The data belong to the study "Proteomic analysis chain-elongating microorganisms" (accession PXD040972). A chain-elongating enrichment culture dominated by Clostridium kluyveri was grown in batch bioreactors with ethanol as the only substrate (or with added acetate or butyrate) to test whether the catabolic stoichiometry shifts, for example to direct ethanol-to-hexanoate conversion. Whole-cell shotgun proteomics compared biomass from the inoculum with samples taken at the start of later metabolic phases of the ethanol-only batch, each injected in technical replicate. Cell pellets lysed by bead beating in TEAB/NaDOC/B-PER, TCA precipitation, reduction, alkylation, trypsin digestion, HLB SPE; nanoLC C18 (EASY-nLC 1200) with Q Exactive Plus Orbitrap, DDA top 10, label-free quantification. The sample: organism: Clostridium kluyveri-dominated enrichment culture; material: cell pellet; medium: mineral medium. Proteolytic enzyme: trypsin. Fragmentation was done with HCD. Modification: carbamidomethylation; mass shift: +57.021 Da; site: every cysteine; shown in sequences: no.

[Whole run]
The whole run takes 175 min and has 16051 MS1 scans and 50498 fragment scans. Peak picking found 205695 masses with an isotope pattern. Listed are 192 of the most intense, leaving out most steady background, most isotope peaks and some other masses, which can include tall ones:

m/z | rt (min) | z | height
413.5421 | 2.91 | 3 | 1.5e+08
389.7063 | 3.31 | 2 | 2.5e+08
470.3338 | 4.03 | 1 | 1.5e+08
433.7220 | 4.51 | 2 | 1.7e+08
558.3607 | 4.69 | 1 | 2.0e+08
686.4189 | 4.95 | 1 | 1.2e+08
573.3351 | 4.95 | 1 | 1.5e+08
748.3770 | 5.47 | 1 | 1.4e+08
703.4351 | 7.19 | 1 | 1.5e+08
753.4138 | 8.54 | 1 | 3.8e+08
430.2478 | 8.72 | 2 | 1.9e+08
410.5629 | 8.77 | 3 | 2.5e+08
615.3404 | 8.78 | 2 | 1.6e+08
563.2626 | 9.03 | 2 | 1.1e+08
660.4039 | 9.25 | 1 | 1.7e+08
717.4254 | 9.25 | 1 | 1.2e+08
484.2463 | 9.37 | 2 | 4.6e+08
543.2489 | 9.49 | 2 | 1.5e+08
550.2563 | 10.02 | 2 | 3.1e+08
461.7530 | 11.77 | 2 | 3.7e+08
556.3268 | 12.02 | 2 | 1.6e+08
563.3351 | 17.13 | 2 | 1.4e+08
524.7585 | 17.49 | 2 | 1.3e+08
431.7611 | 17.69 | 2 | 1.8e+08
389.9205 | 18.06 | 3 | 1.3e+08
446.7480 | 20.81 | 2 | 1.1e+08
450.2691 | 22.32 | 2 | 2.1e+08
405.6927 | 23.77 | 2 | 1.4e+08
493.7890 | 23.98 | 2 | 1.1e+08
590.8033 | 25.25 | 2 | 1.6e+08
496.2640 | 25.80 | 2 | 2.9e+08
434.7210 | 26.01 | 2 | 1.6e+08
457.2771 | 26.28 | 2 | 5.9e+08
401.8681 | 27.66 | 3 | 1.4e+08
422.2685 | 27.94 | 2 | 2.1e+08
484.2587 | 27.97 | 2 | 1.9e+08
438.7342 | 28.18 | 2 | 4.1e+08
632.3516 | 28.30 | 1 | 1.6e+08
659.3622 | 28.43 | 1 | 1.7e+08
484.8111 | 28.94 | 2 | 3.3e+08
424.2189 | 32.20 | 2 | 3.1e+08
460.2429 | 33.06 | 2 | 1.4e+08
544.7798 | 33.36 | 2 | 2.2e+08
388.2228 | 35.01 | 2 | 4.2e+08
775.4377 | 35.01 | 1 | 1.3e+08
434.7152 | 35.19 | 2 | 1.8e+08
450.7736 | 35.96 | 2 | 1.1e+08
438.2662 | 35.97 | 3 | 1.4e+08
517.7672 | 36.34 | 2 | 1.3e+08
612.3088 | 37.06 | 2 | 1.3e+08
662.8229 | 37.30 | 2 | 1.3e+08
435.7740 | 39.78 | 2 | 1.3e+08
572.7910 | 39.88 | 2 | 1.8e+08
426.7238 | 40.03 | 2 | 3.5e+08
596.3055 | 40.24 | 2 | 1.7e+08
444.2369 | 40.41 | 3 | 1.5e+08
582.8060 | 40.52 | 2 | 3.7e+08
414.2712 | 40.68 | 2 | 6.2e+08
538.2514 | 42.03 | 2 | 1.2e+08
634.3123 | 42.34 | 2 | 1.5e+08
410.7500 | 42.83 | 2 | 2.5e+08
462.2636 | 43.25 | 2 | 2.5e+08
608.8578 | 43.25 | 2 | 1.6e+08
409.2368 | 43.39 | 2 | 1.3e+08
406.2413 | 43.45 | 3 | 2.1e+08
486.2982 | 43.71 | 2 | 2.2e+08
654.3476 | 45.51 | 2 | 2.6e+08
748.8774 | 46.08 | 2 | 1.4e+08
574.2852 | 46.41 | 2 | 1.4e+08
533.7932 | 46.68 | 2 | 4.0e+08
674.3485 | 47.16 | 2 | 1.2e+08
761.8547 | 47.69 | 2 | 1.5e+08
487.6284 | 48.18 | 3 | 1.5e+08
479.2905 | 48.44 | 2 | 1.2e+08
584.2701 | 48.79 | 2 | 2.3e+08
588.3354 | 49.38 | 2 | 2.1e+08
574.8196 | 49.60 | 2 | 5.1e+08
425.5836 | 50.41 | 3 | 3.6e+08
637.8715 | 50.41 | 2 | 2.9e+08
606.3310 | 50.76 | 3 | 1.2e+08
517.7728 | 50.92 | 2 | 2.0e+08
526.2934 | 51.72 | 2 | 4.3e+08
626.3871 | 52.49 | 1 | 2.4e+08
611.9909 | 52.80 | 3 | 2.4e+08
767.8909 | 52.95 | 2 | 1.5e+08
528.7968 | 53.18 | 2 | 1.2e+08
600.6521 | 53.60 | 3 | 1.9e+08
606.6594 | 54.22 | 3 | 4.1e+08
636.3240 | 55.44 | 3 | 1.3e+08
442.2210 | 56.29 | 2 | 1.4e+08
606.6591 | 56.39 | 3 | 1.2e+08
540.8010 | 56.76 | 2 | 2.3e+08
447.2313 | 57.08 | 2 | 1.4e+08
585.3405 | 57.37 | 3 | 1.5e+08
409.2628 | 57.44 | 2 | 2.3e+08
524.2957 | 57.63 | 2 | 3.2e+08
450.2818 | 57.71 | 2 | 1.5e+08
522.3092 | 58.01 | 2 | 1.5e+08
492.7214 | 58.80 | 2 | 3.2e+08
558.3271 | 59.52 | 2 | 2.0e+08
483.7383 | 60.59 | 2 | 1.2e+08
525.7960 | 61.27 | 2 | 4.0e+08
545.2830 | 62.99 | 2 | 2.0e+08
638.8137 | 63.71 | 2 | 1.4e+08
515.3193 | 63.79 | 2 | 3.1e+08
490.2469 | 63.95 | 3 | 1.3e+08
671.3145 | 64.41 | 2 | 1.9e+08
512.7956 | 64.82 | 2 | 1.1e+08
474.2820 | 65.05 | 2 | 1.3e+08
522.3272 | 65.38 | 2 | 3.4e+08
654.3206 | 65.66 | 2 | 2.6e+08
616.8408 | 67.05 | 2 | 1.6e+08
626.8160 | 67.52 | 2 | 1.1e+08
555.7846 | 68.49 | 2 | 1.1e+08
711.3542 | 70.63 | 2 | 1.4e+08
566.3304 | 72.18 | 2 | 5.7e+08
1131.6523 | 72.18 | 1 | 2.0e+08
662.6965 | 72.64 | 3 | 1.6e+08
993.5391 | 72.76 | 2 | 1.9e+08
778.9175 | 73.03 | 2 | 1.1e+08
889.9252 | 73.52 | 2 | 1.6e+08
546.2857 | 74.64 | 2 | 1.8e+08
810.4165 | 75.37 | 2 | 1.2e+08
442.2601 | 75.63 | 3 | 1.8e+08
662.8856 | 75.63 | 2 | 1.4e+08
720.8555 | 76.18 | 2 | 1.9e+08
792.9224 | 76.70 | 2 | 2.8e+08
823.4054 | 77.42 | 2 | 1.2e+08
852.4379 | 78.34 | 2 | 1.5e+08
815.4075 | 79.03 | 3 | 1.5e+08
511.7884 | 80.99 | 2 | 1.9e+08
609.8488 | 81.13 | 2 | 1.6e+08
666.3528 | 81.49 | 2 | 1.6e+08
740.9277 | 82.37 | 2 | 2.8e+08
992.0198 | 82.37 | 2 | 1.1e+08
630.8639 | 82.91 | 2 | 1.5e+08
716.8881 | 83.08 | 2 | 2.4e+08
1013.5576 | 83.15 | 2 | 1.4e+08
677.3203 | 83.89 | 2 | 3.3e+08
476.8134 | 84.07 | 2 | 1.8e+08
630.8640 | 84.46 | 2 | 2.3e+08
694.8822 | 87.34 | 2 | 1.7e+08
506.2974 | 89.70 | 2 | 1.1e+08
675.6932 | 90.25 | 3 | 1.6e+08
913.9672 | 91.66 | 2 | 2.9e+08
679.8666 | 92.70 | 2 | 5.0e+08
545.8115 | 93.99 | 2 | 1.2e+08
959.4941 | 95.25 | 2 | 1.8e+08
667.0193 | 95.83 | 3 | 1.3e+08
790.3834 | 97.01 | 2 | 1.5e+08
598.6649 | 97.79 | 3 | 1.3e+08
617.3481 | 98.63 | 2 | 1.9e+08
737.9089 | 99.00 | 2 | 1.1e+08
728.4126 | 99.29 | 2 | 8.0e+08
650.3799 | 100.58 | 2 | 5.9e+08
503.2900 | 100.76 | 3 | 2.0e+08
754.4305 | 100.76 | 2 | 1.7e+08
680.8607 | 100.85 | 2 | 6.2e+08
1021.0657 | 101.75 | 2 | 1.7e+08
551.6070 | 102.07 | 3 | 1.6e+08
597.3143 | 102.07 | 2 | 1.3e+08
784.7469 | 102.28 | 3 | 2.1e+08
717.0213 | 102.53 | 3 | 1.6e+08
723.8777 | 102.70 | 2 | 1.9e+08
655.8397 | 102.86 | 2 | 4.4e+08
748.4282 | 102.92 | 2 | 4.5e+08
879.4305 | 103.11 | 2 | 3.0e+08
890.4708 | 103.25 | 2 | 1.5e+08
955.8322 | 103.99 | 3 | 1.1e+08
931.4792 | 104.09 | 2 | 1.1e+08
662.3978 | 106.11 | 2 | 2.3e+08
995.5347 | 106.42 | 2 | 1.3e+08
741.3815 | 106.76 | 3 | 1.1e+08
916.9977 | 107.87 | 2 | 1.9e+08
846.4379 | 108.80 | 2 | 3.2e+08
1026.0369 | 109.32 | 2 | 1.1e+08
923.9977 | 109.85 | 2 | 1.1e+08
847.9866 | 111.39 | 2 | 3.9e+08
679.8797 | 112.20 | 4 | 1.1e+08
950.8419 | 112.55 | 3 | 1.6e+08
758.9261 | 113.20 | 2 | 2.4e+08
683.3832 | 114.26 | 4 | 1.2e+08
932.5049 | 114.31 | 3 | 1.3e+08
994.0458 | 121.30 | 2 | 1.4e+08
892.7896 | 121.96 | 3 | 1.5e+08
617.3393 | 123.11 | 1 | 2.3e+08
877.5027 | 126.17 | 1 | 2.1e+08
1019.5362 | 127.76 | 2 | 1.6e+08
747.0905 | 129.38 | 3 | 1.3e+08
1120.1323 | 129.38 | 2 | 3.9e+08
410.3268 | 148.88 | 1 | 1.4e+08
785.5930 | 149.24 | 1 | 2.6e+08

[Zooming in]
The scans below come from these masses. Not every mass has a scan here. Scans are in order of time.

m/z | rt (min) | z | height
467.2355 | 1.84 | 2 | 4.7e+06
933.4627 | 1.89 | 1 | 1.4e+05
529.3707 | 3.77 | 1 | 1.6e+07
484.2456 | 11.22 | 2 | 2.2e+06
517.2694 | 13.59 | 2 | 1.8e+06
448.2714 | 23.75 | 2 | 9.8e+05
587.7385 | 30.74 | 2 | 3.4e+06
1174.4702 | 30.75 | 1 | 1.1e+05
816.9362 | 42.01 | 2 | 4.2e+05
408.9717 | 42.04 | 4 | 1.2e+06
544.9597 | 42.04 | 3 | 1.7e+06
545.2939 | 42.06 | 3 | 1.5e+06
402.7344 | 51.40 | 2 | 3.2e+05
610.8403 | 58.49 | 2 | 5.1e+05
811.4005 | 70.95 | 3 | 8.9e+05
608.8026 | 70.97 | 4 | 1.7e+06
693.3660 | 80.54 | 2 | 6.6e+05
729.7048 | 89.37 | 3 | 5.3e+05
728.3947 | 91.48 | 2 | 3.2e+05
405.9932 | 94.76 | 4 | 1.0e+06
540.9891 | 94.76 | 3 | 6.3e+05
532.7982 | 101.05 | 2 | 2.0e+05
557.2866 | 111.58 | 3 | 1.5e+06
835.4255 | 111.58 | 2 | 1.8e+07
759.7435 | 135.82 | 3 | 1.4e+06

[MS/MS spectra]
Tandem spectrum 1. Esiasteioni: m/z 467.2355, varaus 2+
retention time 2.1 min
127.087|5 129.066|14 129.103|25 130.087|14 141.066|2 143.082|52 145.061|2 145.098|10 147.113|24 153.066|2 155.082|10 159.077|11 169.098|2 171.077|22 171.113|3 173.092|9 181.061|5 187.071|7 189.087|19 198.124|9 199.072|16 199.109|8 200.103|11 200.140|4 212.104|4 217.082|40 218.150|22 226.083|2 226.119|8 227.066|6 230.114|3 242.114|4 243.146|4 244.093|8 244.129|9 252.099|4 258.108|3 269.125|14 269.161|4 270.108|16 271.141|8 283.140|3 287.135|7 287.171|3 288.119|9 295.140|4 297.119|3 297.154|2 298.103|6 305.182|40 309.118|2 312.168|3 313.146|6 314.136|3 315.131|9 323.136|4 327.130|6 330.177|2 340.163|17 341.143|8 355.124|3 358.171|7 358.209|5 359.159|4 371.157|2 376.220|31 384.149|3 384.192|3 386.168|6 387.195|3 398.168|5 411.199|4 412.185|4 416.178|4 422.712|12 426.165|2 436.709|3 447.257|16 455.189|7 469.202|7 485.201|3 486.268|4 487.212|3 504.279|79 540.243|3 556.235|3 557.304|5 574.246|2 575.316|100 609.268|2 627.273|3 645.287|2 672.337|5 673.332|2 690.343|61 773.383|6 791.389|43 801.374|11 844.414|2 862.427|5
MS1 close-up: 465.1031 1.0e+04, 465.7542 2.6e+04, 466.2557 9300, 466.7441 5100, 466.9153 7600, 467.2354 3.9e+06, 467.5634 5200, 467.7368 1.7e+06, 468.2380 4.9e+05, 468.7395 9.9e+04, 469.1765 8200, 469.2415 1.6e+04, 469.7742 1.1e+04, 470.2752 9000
Rank 1: AATDAGAASAK
Confidence: 99%
Fragment assignments: {"129.066": "int. AG", "129.103": "y1-H2O", "130.087": "y1-NH3", "141.066": "int. AS-H2O", "143.082": "b2", "145.098": "int. AT-CO", "147.113": "y1", "155.082": "int. AT-H2O", "159.077": "int. AS", "173.092": "int. AT", "187.071": "int. DA", "189.087": "int. TD-CO", "199.072": "int. TD-H2O", "200.103": "int. AGA", "200.140": "y2-H2O", "212.104": "int. AAS-H2O", "217.082": "int. TD", "218.150": "y2", "226.119": "b3-H2O", "230.114": "int. AAS", "244.093": "int. DAG", "244.129": "b3", "270.108": "int. ATD-H2O", "271.141": "int. AGAA", "287.135": "int. GAAS", "287.171": "y3-H2O", "288.119": "int. ATD", "305.182": "y3", "315.131": "int. DAGA", "341.143": "b4-H2O", "358.209": "y4-H2O", "359.159": "b4", "376.220": "y4", "387.195": "y9-H2O^2", "412.185": "b5-H2O", "422.712": "y10-H2O^2", "447.257": "y5", "469.202": "b6-H2O", "486.268": "y6-H2O", "487.212": "b6", "504.279": "y6", "540.243": "b7-H2O", "557.304": "y7-H2O", "575.316": "y7", "672.337": "y8-H2O", "690.343": "y8", "773.383": "y9-H2O", "791.389": "y9", "844.414": "y10-H2O", "862.427": "y10"}

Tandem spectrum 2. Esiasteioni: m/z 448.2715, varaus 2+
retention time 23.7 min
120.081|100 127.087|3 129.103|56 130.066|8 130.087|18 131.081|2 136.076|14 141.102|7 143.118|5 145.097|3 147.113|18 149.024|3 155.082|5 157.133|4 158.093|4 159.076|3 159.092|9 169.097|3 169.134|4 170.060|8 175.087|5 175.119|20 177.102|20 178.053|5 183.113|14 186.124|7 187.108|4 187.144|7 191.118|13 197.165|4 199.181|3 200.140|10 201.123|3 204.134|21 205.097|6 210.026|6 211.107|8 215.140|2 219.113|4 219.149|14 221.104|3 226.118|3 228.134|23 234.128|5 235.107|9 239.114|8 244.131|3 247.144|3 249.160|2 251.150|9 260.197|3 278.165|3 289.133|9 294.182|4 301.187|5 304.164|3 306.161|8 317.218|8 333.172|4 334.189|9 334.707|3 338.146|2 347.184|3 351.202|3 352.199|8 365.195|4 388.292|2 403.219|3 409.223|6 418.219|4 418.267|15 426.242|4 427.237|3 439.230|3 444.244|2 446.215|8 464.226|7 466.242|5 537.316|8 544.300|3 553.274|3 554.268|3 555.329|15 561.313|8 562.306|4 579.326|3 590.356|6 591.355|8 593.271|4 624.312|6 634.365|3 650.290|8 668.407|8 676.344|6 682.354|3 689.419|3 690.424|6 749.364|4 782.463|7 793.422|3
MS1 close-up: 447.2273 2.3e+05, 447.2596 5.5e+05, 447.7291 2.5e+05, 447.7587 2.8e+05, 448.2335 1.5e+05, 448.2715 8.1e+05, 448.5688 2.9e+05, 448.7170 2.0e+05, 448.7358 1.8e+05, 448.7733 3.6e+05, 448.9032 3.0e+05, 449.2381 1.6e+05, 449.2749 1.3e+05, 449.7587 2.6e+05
Rank 1: LNIHTIGK
Confidence: 99%
Fragment assignments: {"129.103": "y1-H2O", "130.087": "y1-NH3", "147.113": "y1", "186.124": "y2-H2O", "187.108": "y2-NH3", "200.140": "a2", "201.123": "y4-NH3^2", "204.134": "y2", "211.107": "b2-NH3", "228.134": "b2", "278.165": "y5^2", "317.218": "y3", "334.189": "int. IHT-H2O", "334.707": "y6^2", "352.199": "int. IHT", "365.195": "int. NIH", "409.223": "int. HTIG", "418.267": "y4", "466.242": "int. NIHT", "537.316": "y5-H2O", "555.329": "y5", "561.313": "b5-H2O", "562.306": "b5-NH3", "579.326": "b5", "668.407": "y6"}

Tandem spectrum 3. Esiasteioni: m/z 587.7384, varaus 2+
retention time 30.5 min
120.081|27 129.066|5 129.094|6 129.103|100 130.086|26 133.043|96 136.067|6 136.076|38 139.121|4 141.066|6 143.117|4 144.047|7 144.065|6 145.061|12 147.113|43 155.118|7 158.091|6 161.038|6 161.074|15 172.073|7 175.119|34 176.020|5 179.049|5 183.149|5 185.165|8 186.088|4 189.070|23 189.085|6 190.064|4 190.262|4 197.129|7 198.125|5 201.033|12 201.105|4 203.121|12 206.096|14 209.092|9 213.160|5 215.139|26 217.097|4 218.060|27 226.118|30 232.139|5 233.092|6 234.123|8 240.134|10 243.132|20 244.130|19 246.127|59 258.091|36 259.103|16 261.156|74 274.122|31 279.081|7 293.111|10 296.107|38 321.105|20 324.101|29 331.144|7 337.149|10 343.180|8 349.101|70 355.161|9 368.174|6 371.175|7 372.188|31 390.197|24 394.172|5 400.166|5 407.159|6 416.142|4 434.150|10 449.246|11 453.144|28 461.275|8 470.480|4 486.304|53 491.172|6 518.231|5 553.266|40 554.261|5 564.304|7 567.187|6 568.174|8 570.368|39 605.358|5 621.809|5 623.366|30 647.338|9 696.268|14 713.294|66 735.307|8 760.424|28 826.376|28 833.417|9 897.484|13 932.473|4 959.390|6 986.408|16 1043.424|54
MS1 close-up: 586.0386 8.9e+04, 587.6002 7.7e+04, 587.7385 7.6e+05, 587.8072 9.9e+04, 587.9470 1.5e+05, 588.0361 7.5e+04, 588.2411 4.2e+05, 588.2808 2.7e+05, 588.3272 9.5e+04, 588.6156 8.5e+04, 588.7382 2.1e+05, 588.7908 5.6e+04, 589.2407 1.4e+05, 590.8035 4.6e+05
Rank 1: MGCICYENK
Confidence: 99%
Fragment assignments: {"129.103": "y1-H2O", "130.086": "y1-NH3", "133.043": "imm C(cam)", "136.076": "imm Y", "147.113": "y1", "161.074": "a2", "189.070": "b2", "244.130": "y2-NH3", "261.156": "y2", "321.105": "a3", "331.144": "int. GCI", "349.101": "b3", "372.188": "y3-H2O", "390.197": "y3", "407.159": "int. YEN", "434.150": "int. CIC", "453.144": "int. CYE", "491.172": "int. GCIC", "553.266": "y4", "567.187": "int. CYEN", "696.268": "y5-NH3", "713.294": "y5", "826.376": "y6", "986.408": "y7", "1043.424": "y8"}

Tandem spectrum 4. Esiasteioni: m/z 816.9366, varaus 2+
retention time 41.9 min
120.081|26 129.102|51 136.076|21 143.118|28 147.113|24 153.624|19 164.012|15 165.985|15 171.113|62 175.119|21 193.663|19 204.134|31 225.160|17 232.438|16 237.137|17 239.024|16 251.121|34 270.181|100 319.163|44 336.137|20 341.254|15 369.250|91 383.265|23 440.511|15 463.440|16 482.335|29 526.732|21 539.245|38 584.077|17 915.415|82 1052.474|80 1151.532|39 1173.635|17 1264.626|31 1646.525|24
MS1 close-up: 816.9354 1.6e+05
Rank 1: AVVVIVHGLCEHSGR
Confidence: 99%
Fragment assignments: {"143.118": "a2", "171.113": "b2", "175.119": "y1", "237.137": "int. VH", "270.181": "b3", "341.254": "a4", "369.250": "b4", "482.335": "b5", "526.732": "y9^2", "915.415": "y8", "1052.474": "y9", "1151.532": "y10", "1264.626": "y11"}

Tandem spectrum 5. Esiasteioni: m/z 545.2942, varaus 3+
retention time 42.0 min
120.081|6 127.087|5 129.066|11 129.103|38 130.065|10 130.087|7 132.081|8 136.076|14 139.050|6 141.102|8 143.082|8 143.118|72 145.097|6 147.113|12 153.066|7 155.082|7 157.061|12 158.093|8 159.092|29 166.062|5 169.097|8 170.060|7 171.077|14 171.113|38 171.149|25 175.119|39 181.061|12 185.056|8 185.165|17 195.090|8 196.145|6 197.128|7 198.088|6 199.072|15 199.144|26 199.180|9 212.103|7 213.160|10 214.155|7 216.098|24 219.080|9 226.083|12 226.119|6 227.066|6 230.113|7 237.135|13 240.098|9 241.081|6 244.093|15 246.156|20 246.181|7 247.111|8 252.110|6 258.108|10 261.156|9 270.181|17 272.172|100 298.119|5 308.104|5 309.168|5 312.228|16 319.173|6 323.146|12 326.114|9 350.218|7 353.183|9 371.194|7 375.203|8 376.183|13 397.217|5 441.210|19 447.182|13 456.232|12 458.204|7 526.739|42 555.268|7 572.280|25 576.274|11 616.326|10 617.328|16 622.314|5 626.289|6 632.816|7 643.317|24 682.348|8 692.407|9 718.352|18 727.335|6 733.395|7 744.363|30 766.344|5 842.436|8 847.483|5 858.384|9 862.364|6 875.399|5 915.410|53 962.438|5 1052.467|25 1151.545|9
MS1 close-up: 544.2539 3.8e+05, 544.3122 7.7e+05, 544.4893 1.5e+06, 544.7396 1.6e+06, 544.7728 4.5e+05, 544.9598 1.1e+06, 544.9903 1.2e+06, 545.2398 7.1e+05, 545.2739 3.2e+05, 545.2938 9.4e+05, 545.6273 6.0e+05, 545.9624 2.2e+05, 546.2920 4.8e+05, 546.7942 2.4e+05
Rank 1: AVVVIVHGLCEHSGR with an M+1 precursor
Confidence: 99%
Fragment assignments: {"143.118": "a2", "158.093": "y1-NH3", "171.113": "b2", "175.119": "y1", "270.181": "b3", "312.228": "int. VVI", "319.173": "y3", "350.218": "int. IVH", "456.232": "y4", "458.204": "y8^2", "526.739": "y9^2", "576.274": "y10^2", "632.816": "y11^2", "682.348": "y12^2", "858.384": "y7", "915.410": "y8", "1052.467": "y9", "1151.545": "y10"}

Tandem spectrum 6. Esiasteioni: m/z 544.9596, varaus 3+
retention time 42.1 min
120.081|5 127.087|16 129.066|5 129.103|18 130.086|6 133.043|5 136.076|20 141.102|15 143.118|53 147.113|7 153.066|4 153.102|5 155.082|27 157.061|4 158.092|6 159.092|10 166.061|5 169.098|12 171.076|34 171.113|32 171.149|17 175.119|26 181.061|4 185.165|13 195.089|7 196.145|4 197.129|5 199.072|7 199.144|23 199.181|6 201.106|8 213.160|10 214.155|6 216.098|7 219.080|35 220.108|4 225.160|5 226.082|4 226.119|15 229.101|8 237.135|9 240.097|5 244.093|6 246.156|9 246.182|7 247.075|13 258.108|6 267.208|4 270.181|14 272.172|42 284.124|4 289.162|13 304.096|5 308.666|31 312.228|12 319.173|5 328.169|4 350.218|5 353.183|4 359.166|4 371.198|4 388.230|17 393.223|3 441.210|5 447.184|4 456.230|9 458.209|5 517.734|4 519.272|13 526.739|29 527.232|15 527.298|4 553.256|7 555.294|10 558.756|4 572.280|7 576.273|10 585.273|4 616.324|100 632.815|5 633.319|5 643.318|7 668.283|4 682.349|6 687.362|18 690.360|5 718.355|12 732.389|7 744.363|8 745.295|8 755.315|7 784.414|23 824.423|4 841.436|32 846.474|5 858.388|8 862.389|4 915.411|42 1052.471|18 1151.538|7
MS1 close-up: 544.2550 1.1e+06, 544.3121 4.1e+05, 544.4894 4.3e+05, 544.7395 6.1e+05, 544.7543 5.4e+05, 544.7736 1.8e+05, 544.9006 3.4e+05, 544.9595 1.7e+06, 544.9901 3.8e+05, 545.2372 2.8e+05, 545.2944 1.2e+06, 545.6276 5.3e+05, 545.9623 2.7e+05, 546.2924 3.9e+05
Same neutral mass as scan 4, in a different charge state and at about the same time. Shared peaks include scan 4's b2, b3, y1, y8, y9, y9^2 and y10.
Rank 1: AVVVIVHGLCEHSGR
Confidence: 99%
Fragment assignments: {"133.043": "imm C(cam)", "143.118": "a2", "153.102": "b2-H2O", "158.092": "y1-NH3", "171.113": "b2", "175.119": "y1", "220.108": "y4-NH3^2", "270.181": "b3", "312.228": "int. VVI", "319.173": "y3", "350.218": "int. IVH", "456.230": "y4", "458.209": "y8^2", "517.734": "y9-H2O^2", "526.739": "y9^2", "576.273": "y10^2", "585.273": "y5", "632.815": "y11^2", "633.319": "y11^2 M+1", "682.349": "y12^2", "858.388": "y7", "915.411": "y8", "1052.471": "y9", "1151.538": "y10"}

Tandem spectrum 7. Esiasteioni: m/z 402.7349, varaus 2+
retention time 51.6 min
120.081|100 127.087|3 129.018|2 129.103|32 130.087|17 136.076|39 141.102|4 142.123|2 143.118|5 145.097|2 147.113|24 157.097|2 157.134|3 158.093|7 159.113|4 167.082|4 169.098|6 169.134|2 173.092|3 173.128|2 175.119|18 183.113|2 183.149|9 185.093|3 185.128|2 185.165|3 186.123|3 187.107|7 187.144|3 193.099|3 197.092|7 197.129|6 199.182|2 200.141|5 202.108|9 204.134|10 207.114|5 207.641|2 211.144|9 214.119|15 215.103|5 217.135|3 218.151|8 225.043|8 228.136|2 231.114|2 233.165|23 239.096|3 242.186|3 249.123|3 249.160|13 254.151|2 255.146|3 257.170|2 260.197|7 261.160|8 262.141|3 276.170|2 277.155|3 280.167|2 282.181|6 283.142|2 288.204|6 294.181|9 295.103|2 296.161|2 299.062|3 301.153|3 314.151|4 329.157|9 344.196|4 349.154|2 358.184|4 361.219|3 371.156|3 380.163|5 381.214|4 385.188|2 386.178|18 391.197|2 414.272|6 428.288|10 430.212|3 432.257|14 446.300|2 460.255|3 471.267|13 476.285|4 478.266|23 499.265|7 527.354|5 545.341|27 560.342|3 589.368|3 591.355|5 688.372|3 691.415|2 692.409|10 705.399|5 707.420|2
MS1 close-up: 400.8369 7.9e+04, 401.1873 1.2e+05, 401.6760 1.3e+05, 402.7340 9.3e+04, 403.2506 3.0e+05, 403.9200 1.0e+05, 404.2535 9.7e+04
Rank 1: VNIPSFK
Confidence: 99%
Fragment assignments: {"120.081": "imm F", "129.103": "y1-H2O", "130.087": "y1-NH3", "147.113": "y1", "186.123": "a2", "197.092": "b2-NH3", "214.119": "b2", "276.170": "y2-H2O", "277.155": "y2-NH3", "294.181": "y2", "344.196": "y6-H2O^2", "381.214": "y3", "460.255": "y4-H2O", "478.266": "y4", "591.355": "y5", "688.372": "y6-NH3", "705.399": "y6"}

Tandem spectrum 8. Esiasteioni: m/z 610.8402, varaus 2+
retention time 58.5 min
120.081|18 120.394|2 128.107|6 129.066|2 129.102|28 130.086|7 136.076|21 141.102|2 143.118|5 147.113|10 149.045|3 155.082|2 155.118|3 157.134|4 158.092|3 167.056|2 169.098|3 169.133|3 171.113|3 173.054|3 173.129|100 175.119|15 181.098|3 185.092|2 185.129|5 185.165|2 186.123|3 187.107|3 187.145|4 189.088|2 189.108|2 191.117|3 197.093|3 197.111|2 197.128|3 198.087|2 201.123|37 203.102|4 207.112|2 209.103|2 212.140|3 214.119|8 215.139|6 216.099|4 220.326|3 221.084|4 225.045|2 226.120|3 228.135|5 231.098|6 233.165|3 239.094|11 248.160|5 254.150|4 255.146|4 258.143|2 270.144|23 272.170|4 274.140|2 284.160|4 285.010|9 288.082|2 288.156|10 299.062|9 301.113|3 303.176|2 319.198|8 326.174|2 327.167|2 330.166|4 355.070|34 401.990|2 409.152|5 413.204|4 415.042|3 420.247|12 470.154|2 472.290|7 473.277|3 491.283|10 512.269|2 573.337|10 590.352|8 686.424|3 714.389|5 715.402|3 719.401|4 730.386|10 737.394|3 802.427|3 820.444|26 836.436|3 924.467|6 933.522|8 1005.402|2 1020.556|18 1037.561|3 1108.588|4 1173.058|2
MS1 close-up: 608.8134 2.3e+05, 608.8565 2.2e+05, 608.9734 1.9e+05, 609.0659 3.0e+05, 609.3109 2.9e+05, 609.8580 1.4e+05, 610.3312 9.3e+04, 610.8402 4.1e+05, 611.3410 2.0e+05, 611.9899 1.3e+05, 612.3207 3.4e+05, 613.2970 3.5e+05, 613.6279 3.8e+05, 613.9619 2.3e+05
Rank 1: SLSITEVATATK
Confidence: 99%
Fragment assignments: {"129.102": "y1-H2O", "130.086": "y1-NH3", "143.118": "int. VA-CO", "147.113": "y1", "171.113": "int. VA", "173.129": "a2", "187.145": "int. IT-CO", "197.128": "int. IT-H2O", "201.123": "b2", "203.102": "int. TE-CO", "215.139": "int. IT", "231.098": "int. TE", "248.160": "y2", "270.144": "b3-H2O", "274.140": "int. TAT", "288.156": "b3", "319.198": "y3", "330.166": "int. TEV", "420.247": "y4", "473.277": "y5-H2O", "491.283": "y5", "590.352": "y6", "719.401": "y7", "802.427": "y8-H2O", "820.444": "y8", "933.522": "y9", "1020.556": "y10"}

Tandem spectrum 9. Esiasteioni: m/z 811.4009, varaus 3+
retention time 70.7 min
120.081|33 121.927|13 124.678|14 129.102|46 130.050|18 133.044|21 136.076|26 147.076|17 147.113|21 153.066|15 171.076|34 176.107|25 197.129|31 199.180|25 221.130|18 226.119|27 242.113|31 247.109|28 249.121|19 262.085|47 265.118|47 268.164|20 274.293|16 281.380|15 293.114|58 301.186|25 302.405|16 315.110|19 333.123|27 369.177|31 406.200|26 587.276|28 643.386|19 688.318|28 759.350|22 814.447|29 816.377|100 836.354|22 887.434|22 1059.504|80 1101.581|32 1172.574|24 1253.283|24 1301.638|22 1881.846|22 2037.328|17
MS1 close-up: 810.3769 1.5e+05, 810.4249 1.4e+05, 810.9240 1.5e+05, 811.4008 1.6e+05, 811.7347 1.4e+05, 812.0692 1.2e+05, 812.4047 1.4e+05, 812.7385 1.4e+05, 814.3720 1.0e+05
Rank 1: TCATLLVDKEEIGSVGATGMHSR
Confidence: 90%
Fragment assignments: {"133.044": "imm C(cam)", "262.085": "b2", "315.110": "b3-H2O", "333.123": "b3", "587.276": "y5", "688.318": "y6", "759.350": "y7", "816.377": "y8", "1059.504": "y11", "1172.574": "y12", "1301.638": "y13"}

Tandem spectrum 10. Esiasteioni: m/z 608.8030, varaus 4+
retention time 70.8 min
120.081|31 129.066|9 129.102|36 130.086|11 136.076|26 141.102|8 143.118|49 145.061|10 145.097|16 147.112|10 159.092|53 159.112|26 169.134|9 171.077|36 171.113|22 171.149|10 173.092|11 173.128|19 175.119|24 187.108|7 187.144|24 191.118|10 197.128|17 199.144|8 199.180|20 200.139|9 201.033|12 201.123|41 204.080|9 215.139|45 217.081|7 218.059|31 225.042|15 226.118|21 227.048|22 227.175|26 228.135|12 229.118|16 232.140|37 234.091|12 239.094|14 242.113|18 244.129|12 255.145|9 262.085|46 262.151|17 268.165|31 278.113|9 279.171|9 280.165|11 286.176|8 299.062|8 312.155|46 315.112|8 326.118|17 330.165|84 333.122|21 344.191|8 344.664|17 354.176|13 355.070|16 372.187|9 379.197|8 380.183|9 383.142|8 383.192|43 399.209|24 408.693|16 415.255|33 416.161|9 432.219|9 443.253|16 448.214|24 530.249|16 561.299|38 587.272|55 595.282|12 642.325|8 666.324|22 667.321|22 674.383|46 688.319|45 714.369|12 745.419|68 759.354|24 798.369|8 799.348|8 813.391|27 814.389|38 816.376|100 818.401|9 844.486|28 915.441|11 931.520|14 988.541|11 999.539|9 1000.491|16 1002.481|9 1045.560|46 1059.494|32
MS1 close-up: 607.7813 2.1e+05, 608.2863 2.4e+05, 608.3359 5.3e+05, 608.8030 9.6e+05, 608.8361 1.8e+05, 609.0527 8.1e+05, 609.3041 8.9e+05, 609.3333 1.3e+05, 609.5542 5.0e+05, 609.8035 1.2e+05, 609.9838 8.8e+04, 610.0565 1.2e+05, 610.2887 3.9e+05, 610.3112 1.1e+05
The same neutral mass as scan 9, in a different charge state and at about the same time. The peaks in common include that scan's b2, b3, y5, y6, y7, y8 and y11.
Rank 1: TCATLLVDKEEIGSVGATGMHSR
Confidence: 99%
Fragment assignments: {"175.119": "y1", "226.118": "int. GSV-H2O", "228.135": "int. VGA", "234.091": "a2", "244.129": "int. GSV", "262.085": "b2", "262.151": "y2", "268.165": "int. ATL-H2O", "286.176": "int. ATL", "315.112": "b3-H2O", "333.122": "b3", "344.664": "y6^2", "380.183": "y7^2", "399.209": "y3", "408.693": "y8^2", "416.161": "b4-H2O", "530.249": "y4", "587.272": "y5", "642.325": "b6-H2O", "688.319": "y6", "759.354": "y7", "798.369": "y8-H2O", "799.348": "y8-NH3", "816.376": "y8", "915.441": "y9", "1002.481": "y10", "1059.494": "y11"}

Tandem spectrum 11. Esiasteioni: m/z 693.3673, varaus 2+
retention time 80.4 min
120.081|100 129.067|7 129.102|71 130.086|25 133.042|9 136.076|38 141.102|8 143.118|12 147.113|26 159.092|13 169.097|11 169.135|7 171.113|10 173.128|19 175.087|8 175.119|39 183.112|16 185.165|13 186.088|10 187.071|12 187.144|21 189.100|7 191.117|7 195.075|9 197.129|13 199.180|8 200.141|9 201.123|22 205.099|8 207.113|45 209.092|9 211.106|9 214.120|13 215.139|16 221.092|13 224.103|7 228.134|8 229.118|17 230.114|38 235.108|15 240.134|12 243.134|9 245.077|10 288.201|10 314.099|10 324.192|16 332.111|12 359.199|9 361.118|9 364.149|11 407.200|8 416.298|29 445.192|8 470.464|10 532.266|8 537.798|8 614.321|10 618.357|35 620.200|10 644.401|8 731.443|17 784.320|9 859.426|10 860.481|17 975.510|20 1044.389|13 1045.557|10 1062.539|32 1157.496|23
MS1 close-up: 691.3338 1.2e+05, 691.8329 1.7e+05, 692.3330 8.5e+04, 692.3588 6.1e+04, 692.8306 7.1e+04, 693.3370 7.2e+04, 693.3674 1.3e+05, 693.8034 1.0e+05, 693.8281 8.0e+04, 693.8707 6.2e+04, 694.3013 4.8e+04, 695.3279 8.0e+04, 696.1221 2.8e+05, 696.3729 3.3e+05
Rank 1: [-17.0265]-QVISDELSDKLR
Confidence: 99%
Fragment assignments: {"175.119": "y1", "183.112": "a2", "211.106": "b2", "288.201": "y2", "314.099": "int. SDE-H2O", "324.192": "b3", "332.111": "int. SDE", "416.298": "y3", "445.192": "int. ISDE", "618.357": "y5", "731.443": "y6", "860.481": "y7", "975.510": "y8", "1062.539": "y9"}

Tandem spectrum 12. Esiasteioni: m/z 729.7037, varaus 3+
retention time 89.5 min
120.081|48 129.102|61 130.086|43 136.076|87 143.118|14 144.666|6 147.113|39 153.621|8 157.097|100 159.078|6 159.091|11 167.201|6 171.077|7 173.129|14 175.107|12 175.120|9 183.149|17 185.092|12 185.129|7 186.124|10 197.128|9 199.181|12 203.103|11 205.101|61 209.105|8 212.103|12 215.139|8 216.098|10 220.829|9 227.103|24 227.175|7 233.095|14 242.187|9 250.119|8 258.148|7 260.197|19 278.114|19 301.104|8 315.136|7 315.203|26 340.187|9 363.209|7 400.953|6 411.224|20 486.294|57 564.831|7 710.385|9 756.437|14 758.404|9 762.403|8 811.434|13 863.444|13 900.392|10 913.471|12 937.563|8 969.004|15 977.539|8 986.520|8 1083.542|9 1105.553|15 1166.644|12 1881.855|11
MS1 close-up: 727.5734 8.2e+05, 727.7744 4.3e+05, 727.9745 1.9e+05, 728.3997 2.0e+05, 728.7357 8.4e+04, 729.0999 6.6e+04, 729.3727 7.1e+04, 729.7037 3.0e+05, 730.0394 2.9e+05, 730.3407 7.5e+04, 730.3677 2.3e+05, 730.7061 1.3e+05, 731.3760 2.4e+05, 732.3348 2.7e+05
Rank 1: TMQSEDSLKELLTSHPEIK with an M+1 precursor
Confidence: 90%
Fragment assignments: {"129.102": "y1-H2O", "130.086": "y1-NH3", "147.113": "y1", "205.101": "a2", "233.095": "b2", "242.187": "y2-H2O", "260.197": "y2", "340.187": "int. PEI", "486.294": "y4", "710.385": "y6", "811.434": "y7", "913.471": "y16^2", "969.004": "y17-NH3^2", "1166.644": "y10"}

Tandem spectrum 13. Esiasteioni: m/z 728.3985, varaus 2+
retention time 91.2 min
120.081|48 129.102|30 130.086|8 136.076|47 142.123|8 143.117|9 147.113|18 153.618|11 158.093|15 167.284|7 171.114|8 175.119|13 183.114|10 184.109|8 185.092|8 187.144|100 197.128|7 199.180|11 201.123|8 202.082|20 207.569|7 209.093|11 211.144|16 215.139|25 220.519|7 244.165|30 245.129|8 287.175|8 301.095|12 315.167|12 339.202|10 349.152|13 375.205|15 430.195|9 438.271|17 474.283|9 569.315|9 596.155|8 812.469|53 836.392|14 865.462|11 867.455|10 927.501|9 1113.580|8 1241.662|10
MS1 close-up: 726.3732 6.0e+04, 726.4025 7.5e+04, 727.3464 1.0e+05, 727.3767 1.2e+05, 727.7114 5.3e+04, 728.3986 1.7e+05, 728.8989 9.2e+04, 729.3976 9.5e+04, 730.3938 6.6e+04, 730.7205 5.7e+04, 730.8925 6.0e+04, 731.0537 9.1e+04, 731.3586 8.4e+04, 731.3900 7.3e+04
Rank 1: TLSGGLDPGALVMPK
Confidence: 99%
Fragment assignments: {"129.102": "y1-H2O", "130.086": "y1-NH3", "147.113": "y1", "187.144": "a2", "197.128": "b2-H2O", "202.082": "int. SGG", "215.139": "b2", "244.165": "y2", "315.167": "int. LSGG", "339.202": "int. PGAL", "375.205": "y3", "438.271": "int. PGALV", "569.315": "int. PGALVM", "812.469": "y8", "927.501": "y9", "1241.662": "y13"}

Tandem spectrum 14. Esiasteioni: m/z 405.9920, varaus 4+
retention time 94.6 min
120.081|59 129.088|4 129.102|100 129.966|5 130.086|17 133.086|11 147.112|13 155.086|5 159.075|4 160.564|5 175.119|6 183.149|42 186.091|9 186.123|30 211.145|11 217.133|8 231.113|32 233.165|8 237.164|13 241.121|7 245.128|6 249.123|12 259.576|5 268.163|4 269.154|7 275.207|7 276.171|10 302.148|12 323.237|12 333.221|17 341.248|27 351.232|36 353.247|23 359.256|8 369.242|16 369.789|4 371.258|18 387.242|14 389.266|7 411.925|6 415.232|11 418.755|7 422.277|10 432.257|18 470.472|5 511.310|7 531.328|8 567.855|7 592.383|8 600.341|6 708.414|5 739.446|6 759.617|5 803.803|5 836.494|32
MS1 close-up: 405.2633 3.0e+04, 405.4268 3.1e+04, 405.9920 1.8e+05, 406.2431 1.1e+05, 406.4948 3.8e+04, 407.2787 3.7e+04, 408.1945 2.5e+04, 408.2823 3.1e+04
Rank 1: EFLPIGKPFGIFKK
Confidence: 99%
Fragment assignments: {"120.081": "imm F", "129.102": "y1-H2O", "130.086": "y1-NH3", "147.112": "y1", "249.123": "a2", "268.163": "int. PIG", "275.207": "y2", "302.148": "int. PFG", "415.232": "int. PFGI", "418.755": "y7^2", "422.277": "y3", "511.310": "y9^2", "567.855": "y10^2", "592.383": "y5", "600.341": "b5", "739.446": "y6", "836.494": "y7"}

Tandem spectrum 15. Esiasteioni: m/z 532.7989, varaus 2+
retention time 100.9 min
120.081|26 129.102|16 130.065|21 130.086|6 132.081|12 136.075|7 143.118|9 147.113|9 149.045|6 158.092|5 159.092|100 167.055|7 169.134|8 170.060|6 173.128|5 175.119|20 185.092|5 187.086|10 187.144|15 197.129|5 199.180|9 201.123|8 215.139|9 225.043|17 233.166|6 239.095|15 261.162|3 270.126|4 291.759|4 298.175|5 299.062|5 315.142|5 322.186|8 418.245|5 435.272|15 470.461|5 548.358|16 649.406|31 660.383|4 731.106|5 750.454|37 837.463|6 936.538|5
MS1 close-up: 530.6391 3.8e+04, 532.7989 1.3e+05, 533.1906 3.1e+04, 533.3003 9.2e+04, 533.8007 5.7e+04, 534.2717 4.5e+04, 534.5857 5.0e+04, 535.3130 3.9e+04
Rank 1: GAWTTILFR
Confidence: 99%
Fragment assignments: {"120.081": "imm F", "158.092": "y1-NH3", "159.092": "imm W", "175.119": "y1", "187.144": "int. TI-CO", "197.129": "int. TI-H2O", "215.139": "int. TI", "233.166": "int. LF-CO", "261.162": "int. LF", "315.142": "b3", "322.186": "y2", "418.245": "y3-NH3", "435.272": "y3", "548.358": "y4", "649.406": "y5", "750.454": "y6", "936.538": "y7"}

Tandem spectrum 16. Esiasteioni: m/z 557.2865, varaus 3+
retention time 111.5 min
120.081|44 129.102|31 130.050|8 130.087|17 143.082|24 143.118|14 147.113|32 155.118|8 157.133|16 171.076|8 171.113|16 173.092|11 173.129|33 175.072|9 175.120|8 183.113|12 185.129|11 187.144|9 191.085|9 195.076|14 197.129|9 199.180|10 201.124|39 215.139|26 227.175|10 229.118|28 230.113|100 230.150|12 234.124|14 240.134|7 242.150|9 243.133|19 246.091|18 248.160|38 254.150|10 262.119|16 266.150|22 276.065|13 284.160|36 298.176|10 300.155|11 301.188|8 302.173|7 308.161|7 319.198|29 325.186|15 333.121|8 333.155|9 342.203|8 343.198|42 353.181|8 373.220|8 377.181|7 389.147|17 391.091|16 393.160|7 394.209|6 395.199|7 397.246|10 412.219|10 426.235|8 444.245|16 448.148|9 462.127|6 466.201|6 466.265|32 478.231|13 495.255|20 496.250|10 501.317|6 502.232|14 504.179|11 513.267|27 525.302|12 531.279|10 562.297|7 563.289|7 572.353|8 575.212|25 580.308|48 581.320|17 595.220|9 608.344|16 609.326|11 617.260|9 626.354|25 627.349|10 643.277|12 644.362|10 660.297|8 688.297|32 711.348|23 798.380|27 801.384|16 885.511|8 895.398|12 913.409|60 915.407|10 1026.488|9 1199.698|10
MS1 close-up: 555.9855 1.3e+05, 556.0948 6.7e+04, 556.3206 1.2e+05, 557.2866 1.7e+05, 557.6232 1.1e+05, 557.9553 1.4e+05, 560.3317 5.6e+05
Rank 1: TQLTSILDSMNFATK
Confidence: 99%
Fragment assignments: {"120.081": "imm F", "129.102": "y1-H2O", "130.087": "y1-NH3", "147.113": "y1", "173.092": "int. AT", "173.129": "int. SI-CO", "183.113": "int. SI-H2O", "187.144": "int. LT-CO", "197.129": "int. LT-H2O", "199.180": "int. IL-CO", "201.124": "int. SI", "215.139": "int. LT", "227.175": "int. IL", "229.118": "int. LD", "230.113": "b2", "230.150": "y2-H2O", "234.124": "int. NF-CO", "242.150": "int. QL", "246.091": "int. MN", "248.160": "y2", "262.119": "int. NF", "301.188": "y3-H2O", "302.173": "y3-NH3", "319.198": "y3", "325.186": "b3-H2O", "333.121": "int. SMN", "333.155": "int. NFA", "342.203": "int. ILD", "343.198": "b3", "393.160": "int. MNF", "426.235": "b4-H2O", "444.245": "b4", "448.148": "int. DSMN", "466.265": "y4", "513.267": "b5-H2O", "531.279": "b5", "562.297": "y5-H2O", "580.308": "y5", "626.354": "b6-H2O", "644.362": "b6", "711.348": "y6", "798.380": "y7", "895.398": "y8-H2O", "913.409": "y8", "1026.488": "y9"}

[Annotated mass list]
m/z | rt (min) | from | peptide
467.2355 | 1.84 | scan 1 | AATDAGAASAK
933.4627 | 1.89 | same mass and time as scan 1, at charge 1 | AATDAGAASAK
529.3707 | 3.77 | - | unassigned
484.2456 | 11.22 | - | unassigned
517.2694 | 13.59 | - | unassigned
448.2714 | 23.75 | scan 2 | LNIHTIGK
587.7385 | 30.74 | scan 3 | MGCICYENK
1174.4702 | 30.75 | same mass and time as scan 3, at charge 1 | MGCICYENK
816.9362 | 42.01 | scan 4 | AVVVIVHGLCEHSGR
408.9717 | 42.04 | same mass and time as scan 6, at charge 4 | AVVVIVHGLCEHSGR
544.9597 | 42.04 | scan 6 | AVVVIVHGLCEHSGR
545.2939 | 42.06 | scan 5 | AVVVIVHGLCEHSGR with an M+1 precursor
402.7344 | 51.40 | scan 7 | VNIPSFK
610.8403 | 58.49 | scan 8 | SLSITEVATATK
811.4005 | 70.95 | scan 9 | TCATLLVDKEEIGSVGATGMHSR
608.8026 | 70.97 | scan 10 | TCATLLVDKEEIGSVGATGMHSR
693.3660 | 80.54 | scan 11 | [-17.0265]-QVISDELSDKLR
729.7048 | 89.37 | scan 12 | TMQSEDSLKELLTSHPEIK with an M+1 precursor
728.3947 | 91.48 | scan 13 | TLSGGLDPGALVMPK
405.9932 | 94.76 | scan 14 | EFLPIGKPFGIFKK
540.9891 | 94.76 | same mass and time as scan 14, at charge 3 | EFLPIGKPFGIFKK
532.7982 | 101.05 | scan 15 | GAWTTILFR
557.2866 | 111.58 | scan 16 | TQLTSILDSMNFATK
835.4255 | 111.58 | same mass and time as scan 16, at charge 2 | TQLTSILDSMNFATK
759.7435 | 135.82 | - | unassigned